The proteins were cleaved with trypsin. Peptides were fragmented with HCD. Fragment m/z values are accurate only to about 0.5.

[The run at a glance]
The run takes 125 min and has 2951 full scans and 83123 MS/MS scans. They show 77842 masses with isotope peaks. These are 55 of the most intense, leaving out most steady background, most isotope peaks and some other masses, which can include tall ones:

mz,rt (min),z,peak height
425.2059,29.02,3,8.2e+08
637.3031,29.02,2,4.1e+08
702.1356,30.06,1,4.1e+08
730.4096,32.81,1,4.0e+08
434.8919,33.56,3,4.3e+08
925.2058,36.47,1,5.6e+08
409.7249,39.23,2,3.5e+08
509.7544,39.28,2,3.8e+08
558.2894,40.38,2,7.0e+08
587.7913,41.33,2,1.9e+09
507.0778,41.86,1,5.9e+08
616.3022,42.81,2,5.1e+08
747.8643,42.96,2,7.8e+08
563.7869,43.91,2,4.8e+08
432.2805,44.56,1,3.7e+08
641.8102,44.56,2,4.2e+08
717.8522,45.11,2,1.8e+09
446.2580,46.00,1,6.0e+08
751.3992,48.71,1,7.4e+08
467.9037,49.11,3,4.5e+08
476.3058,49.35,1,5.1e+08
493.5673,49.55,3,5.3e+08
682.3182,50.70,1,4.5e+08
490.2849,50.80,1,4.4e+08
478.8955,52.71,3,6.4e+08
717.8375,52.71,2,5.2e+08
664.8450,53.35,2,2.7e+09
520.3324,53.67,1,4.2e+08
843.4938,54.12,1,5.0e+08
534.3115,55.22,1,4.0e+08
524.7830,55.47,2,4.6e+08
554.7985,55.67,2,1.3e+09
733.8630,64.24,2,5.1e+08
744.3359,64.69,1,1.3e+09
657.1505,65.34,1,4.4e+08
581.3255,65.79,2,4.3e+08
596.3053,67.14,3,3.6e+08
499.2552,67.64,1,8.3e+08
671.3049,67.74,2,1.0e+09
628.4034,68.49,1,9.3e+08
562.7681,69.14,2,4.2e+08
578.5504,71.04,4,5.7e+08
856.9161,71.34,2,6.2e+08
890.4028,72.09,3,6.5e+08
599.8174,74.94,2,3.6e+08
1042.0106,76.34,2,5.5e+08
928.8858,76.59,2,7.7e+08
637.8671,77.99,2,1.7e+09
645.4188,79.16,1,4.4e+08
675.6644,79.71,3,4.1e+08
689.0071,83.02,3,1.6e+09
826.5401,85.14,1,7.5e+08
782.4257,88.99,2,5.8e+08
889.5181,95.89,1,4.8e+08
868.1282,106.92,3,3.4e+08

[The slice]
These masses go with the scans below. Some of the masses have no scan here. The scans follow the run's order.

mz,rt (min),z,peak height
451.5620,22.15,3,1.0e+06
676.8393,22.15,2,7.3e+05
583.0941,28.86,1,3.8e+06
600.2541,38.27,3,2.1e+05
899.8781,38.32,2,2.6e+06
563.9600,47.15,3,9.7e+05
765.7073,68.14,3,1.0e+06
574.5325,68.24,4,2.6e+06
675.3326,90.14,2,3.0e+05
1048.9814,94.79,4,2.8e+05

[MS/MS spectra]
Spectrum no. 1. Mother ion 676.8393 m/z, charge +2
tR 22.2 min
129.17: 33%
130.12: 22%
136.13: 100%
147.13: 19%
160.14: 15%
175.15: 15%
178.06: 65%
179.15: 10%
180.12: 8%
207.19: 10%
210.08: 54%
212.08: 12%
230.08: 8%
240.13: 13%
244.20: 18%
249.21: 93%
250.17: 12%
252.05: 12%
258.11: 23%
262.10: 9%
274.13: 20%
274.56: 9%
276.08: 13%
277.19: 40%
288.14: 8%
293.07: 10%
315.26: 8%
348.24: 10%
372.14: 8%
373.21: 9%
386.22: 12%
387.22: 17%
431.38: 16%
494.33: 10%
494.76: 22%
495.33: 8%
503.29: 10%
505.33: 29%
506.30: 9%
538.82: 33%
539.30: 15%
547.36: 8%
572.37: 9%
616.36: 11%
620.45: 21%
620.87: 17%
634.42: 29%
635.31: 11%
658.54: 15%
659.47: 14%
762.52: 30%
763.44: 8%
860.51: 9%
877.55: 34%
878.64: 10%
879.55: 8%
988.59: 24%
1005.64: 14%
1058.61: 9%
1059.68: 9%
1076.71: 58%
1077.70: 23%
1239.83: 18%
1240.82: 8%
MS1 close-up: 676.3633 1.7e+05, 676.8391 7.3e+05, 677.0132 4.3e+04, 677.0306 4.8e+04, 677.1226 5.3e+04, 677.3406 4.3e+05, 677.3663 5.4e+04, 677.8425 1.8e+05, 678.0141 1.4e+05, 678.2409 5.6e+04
Rank 1: IYAQDKETQEK 99%
Fragment ions: y1 = 147.13 | y2 = 276.08 | y4 = 505.33 | y5 = 634.42 | y6 = 762.52 | y7 = 877.55 | y8 = 1005.64 | y9 = 1076.71 | y9²⁺ = 538.82 | y10 = 1239.83 | y10²⁺ = 620.45 | b2 = 277.19 | b3 = 348.24 | y1-H2O = 129.17 | y3-H2O = 386.22 | y3-NH3 = 387.22 | y5-H2O = 616.36 | y7-NH3 = 860.51 | y8-NH3 = 988.59 | y9-H2O = 1058.61 | a2 = 249.21 | b9-H2O or y9-NH3 = 1059.68 | immonium Y = 136.13 | y4 iso1 = 506.30 | y5 iso1 = 635.31 | y6 iso1 = 763.44 | y7 iso1 = 878.64 | y10 iso1 = 1240.82

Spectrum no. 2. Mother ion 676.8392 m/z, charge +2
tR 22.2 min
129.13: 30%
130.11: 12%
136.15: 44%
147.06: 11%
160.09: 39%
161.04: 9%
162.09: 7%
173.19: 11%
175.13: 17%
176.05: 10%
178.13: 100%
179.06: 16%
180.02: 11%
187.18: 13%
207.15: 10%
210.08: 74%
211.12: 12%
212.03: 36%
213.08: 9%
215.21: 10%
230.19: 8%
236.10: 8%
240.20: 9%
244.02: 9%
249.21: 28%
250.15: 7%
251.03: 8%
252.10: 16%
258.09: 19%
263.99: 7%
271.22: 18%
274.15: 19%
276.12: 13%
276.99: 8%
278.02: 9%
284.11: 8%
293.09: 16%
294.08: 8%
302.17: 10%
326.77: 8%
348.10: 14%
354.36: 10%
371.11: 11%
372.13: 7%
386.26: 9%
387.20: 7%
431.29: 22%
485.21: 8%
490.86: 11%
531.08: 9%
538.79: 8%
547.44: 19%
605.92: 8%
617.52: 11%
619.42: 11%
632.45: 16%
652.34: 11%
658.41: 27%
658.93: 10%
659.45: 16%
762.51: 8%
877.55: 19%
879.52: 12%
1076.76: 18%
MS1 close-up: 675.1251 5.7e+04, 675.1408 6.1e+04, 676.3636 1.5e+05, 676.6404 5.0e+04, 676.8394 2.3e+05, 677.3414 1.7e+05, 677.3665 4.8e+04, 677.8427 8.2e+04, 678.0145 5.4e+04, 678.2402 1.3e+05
The same precursor as scan 1 and at about the same time. Shared peaks include that scan's b3, y1, y2, y6, y7, y9 and y9²⁺.
Rank 1: IYAQDKETQEK 99%
Fragment ions: y1 = 147.06 | y2 = 276.12 | y6 = 762.51 | y7 = 877.55 | y9 = 1076.76 | y9²⁺ = 538.79 | b3 = 348.10 | y1-H2O = 129.13 | y2-H2O = 258.09 | y3-H2O = 386.26 | a2 = 249.21 | immonium Y = 136.15

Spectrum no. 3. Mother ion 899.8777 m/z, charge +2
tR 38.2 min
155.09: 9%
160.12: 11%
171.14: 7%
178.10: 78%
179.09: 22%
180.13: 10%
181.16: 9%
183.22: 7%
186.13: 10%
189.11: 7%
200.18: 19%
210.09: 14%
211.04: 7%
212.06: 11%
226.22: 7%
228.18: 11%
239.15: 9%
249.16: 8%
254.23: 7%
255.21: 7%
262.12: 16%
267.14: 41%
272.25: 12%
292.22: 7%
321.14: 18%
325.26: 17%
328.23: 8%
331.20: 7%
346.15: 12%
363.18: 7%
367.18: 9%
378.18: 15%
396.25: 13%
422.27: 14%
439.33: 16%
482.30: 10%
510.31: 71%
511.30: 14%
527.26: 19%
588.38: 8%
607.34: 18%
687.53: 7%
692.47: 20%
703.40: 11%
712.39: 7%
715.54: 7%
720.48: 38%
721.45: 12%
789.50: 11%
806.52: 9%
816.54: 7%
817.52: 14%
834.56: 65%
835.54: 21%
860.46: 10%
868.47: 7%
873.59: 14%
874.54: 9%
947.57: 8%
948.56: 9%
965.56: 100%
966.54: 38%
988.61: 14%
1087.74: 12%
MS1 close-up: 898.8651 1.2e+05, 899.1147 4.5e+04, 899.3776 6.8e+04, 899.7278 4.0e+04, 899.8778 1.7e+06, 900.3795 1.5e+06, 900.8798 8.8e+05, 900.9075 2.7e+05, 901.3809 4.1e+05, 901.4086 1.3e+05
Rank 1: HEENPINPGVGQC[+57.0215]C[+57.0215]TS 99%
Fragment ions: y3 = 367.18 | y4 = 527.26 | y6 = 712.39 | y8 = 868.47 | y9 = 965.56 | b2 = 267.14 | b3 = 396.25 | b4 = 510.31 | b5 = 607.34 | b6 = 720.48 | b7 = 834.56 | b9 = 988.61 | b10 = 1087.74 | y2-H2O = 189.11 | y9-H2O = 947.57 | b2-H2O = 249.16 | b3-H2O = 378.18 | b6-NH3 = 703.40 | b7-H2O = 816.54 | b7-NH3 = 817.52 | a2 = 239.15 | a4 = 482.30 | a6 = 692.47 | a7 = 806.52 | b4 iso1 = 511.30 | b6 iso1 = 721.45 | b7 iso1 = 835.54 | y9 iso1 = 966.54

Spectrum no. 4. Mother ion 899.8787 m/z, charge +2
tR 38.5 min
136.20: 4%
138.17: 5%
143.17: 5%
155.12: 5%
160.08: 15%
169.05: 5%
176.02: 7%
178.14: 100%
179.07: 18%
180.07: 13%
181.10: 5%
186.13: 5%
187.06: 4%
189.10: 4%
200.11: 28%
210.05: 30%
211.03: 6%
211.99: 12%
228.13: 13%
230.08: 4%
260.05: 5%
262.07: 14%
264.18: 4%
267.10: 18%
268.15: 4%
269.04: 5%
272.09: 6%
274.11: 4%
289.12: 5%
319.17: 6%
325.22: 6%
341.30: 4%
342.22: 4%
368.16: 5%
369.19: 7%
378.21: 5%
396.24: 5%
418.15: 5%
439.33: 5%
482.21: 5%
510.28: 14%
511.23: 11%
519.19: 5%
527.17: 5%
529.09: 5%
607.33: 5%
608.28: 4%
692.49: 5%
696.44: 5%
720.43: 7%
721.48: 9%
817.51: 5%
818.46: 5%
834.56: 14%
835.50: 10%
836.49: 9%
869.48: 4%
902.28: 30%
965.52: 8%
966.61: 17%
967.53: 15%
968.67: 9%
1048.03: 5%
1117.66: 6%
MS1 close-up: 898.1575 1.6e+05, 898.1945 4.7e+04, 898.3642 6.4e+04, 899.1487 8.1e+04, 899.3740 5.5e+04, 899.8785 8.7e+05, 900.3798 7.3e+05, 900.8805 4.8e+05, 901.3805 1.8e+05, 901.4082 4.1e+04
The same precursor as scan 3 and at about the same time. Recurring here: that scan's b2, b3, b4, b5, b6, b7, y4 and y9.
Rank 1: HEENPINPGVGQC[+57.0215]C[+57.0215]TS 90%
Fragment ions: y4 = 527.17 | y9 = 965.52 | b2 = 267.10 | b3 = 396.24 | b4 = 510.28 | b5 = 607.33 | b6 = 720.43 | b7 = 834.56 | y2-H2O = 189.10 | b3-H2O = 378.21 | b7-NH3 = 817.51 | a3 = 368.16 | a4 = 482.21 | a6 = 692.49

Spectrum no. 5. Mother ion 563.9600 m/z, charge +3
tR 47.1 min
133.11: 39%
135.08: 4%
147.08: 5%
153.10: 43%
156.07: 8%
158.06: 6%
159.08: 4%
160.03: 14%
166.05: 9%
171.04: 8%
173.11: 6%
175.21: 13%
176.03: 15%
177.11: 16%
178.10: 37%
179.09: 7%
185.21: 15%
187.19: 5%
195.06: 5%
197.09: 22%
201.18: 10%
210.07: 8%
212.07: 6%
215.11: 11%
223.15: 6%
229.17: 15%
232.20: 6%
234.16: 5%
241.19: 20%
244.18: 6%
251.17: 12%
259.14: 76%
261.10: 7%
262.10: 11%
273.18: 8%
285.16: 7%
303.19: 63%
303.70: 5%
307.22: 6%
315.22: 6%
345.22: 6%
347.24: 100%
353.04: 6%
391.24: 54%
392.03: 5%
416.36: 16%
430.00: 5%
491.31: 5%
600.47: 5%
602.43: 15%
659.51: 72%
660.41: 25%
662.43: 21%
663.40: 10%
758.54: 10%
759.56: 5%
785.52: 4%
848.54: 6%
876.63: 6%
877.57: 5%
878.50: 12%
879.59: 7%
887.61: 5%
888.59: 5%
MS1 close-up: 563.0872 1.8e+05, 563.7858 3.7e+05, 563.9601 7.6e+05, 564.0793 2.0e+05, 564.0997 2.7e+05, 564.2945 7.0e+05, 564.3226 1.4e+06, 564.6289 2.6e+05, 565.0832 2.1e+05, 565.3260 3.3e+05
Rank 1: no peptide assigned

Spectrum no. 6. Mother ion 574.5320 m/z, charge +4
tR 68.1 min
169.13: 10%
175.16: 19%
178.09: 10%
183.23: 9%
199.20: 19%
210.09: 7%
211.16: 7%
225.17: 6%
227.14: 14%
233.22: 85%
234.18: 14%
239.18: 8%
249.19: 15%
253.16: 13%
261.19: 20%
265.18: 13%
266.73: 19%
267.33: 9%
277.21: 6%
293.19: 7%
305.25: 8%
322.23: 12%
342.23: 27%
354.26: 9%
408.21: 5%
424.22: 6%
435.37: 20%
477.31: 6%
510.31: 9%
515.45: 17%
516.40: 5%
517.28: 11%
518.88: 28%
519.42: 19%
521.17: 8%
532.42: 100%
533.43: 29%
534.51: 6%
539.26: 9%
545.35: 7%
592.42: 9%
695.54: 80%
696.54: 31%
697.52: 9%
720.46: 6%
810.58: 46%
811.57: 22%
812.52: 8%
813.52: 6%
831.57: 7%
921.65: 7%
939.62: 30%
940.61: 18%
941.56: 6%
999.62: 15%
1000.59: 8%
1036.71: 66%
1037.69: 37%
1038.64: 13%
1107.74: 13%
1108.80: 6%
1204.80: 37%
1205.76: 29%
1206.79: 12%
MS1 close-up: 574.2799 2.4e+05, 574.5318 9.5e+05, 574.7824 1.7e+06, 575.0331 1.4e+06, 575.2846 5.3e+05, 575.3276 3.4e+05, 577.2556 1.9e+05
Rank 1: FLYEDHTGKPAPEDYPLFR 99%
Fragment ions: y1 = 175.16 | y2 = 322.23 | y3 = 435.37 | y4 = 532.42 | y4²⁺ = 266.73 | y5 = 695.54 | y6 = 810.58 | y7 = 939.62 | y8 = 1036.71 | y8²⁺ = 518.88 | y9 = 1107.74 | y10 = 1204.80 | b2 = 261.19 | b3 = 424.22 | y2-NH3 = 305.25 | y4-NH3 = 515.45 | y7-H2O = 921.65 | a2 = 233.22 | y4-NH3 iso1 = 516.40 | y4 iso1 = 533.43 | y5 iso1 = 696.54 | y6 iso1 = 811.57 | y7 iso1 = 940.61 | y8 iso1 = 1037.69 | y9 iso1 = 1108.80 | y10 iso1 = 1205.76

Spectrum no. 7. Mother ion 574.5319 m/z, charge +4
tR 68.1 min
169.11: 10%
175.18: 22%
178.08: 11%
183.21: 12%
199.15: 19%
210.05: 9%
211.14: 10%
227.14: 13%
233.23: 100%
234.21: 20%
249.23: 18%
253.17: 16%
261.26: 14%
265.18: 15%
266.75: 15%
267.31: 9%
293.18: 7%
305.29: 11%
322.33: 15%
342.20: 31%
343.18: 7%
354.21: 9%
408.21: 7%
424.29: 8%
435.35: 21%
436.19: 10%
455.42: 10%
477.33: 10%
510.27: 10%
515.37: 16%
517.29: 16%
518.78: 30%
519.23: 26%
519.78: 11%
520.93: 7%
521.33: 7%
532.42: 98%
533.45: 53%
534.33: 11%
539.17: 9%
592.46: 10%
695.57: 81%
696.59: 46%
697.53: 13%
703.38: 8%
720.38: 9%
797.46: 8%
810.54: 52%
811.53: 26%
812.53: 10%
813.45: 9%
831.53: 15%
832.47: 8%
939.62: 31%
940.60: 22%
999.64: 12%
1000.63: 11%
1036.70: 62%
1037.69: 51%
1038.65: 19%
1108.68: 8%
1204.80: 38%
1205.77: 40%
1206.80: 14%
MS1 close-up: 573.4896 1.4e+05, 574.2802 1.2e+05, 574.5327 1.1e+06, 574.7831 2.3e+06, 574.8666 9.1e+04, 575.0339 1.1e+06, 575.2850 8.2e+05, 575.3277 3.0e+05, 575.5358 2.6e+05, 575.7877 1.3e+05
The same precursor as scan 6 and at about the same time. The peaks in common include scan 6's y2, y3, y4, y4²⁺, y6, y7, y8 and y10.
Rank 1: FLYEDHTGKPAPEDYPLFR 99%
Fragment ions: y1 = 175.18 | y2 = 322.33 | y3 = 435.35 | y4 = 532.42 | y4²⁺ = 266.75 | y6 = 810.54 | y7 = 939.62 | y8 = 1036.70 | y10 = 1204.80 | b2 = 261.26 | b3 = 424.29 | y2-NH3 = 305.29 | y4-NH3 = 515.37 | a2 = 233.23 | y5 or y12²⁺ = 695.57 | y6 iso1 = 811.53 | y7 iso1 = 940.60 | y8 iso1 = 1037.69

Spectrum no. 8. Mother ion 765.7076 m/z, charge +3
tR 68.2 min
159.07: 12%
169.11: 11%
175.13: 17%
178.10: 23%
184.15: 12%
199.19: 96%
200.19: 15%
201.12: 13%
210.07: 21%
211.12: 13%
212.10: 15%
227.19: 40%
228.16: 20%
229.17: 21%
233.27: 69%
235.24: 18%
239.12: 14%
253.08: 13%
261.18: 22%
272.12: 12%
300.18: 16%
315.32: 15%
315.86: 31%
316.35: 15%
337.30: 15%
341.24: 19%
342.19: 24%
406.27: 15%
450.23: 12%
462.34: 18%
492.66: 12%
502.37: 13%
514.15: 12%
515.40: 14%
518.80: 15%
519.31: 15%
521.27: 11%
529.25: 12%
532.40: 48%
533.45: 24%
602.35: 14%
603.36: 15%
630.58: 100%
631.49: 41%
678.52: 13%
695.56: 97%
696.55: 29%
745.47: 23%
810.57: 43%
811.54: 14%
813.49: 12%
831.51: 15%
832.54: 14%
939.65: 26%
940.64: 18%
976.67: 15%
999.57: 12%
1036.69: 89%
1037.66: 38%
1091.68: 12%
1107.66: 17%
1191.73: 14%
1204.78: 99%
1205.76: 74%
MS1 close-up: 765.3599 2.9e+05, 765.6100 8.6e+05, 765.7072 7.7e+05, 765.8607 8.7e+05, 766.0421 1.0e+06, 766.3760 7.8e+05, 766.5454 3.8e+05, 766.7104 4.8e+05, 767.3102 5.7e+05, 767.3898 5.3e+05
The same neutral mass as scan 6, in a different charge state and at about the same time. Shared peaks include that scan's y1, y4, y5, y6, y7, y8, y9 and y10.
Rank 1: FLYEDHTGKPAPEDYPLFR 99%
Fragment ions: y1 = 175.13 | y4 = 532.40 | y5 = 695.56 | y6 = 810.57 | y7 = 939.65 | y8 = 1036.69 | y9 = 1107.66 | y10 = 1204.78 | b2 = 261.18 | b9 = 1091.68 | b11²⁺ = 630.58 | y4-NH3 = 515.40 | y5-NH3 = 678.52 | a2 = 233.27 | y5 iso1 = 696.55 | y6 iso1 = 811.54 | y7 iso1 = 940.64 | y8 iso1 = 1037.66 | y10 iso1 = 1205.76

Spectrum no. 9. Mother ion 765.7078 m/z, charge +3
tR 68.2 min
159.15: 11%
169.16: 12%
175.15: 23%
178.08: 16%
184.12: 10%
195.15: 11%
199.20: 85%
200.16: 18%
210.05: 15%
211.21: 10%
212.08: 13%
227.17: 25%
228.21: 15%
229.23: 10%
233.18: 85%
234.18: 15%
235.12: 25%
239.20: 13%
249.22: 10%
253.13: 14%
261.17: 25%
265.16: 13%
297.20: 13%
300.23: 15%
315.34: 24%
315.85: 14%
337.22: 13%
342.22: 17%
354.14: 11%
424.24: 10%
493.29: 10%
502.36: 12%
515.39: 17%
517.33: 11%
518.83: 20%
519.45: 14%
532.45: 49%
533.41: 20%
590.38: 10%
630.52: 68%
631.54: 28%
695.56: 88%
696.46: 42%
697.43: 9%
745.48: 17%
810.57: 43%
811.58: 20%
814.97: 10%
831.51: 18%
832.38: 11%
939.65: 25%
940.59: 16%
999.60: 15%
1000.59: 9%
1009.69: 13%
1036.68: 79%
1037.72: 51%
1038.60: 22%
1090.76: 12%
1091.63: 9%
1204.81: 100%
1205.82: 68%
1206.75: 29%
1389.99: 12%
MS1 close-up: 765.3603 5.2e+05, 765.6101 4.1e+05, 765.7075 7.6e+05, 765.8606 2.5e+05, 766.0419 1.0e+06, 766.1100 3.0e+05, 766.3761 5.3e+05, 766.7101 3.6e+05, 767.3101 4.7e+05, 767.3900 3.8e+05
Same precursor as scan 8 and at about the same time. Recurring here: scan 8's b11²⁺, y1, y4, y5, y6, y7, y8 and y10.
Rank 1: FLYEDHTGKPAPEDYPLFR 99%
Fragment ions: y1 = 175.15 | y4 = 532.45 | y5 = 695.56 | y6 = 810.57 | y7 = 939.65 | y8 = 1036.68 | y10 = 1204.81 | y12 = 1389.99 | b2 = 261.17 | b3 = 424.24 | b11²⁺ = 630.52 | a2 = 233.18 | y4 iso1 = 533.41 | y5 iso1 = 696.46 | y6 iso1 = 811.58 | y7 iso1 = 940.59 | y8 iso1 = 1037.72 | y10 iso1 = 1205.82

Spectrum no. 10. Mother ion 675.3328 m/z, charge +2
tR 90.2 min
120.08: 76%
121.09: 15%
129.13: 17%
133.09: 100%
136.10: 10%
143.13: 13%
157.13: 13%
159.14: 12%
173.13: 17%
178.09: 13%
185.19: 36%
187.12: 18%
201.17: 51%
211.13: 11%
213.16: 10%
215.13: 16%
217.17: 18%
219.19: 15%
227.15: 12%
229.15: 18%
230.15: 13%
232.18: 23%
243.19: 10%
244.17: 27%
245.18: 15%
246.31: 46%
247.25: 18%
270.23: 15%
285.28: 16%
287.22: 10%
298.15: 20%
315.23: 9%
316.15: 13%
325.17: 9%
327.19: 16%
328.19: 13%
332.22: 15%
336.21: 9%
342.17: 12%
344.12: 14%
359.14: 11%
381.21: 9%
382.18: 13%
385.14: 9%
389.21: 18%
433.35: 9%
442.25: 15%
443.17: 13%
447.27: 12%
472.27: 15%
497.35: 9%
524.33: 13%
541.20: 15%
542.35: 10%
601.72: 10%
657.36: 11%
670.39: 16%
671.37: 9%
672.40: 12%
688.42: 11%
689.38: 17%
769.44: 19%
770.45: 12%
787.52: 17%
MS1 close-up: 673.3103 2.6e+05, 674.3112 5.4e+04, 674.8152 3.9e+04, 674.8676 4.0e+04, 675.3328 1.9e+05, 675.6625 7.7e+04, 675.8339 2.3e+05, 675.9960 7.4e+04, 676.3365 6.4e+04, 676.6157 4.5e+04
Rank 1: DLDQDTVFALVN 99%
Fragment ions: y1 = 133.09 | y2 = 232.18 | b2 = 229.15 | b3 = 344.12 | b4 = 472.27 | b6 = 688.42 | b7 = 787.52 | b2-H2O = 211.13 | b6-H2O = 670.39 | b7-H2O = 769.44 | a2 = 201.17 | a3 = 316.15 | immonium F = 120.08 | b7-H2O iso1 = 770.45

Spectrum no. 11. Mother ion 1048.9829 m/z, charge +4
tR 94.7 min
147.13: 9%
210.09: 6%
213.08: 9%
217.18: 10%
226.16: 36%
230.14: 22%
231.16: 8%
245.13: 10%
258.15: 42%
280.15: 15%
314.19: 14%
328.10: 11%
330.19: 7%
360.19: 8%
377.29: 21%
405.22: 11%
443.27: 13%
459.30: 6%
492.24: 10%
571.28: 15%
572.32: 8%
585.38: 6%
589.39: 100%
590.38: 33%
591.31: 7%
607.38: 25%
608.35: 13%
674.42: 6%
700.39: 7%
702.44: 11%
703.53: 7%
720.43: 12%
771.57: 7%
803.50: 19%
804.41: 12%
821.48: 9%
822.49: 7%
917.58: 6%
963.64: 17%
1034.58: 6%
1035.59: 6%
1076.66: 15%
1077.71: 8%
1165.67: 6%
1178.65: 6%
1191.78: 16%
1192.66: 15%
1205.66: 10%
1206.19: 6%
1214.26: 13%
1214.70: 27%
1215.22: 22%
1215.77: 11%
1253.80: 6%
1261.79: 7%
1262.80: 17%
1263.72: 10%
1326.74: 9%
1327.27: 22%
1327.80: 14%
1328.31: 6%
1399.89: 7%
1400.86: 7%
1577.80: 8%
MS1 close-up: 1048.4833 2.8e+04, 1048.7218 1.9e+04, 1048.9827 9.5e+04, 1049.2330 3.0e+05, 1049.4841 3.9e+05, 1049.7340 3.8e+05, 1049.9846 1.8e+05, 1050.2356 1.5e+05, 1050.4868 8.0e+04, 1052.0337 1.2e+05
Rank 1: PC[+57.0215]FSDLTLDETYVPKPFDGESFTFHADIC[+57.0215]TLPDTEK 99%
Fragment ions: y1 = 147.13 | y3 = 377.29 | y5 = 589.39 | y6 = 702.44 | y7 = 803.50 | y8 = 963.64 | y9 = 1076.66 | y11 = 1262.80 | y12 = 1399.89 | y12²⁺ = 700.39 | y18²⁺ = 1034.58 | y20²⁺ = 1165.67 | y21²⁺ = 1214.26 | y23²⁺ = 1326.74 | b2 = 258.15 | b3 = 405.22 | b5 = 607.38 | b6 = 720.43 | b7 = 821.48 | b10 = 1178.65 | b11-H2O = 1261.79 | a2 = 230.14 | b4 or y4 = 492.24 | y10 or b21-NH3²⁺ = 1191.78 | y5 iso1 = 590.38 | y7 iso1 = 804.41 | y9 iso1 = 1077.71 | y11 iso1 = 1263.72 | y12 iso1 = 1400.86

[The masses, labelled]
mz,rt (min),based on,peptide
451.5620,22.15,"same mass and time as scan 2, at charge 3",IYAQDKETQEK
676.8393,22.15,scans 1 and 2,IYAQDKETQEK
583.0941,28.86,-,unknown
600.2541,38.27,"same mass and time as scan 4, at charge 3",HEENPINPGVGQC[+57.0215]C[+57.0215]TS
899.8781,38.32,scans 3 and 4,HEENPINPGVGQC[+57.0215]C[+57.0215]TS
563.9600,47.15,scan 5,unknown
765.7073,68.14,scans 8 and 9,FLYEDHTGKPAPEDYPLFR
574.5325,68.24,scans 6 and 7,FLYEDHTGKPAPEDYPLFR
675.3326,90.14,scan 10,DLDQDTVFALVN
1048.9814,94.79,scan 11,PC[+57.0215]FSDLTLDETYVPKPFDGESFTFHADIC[+57.0215]TLPDTEK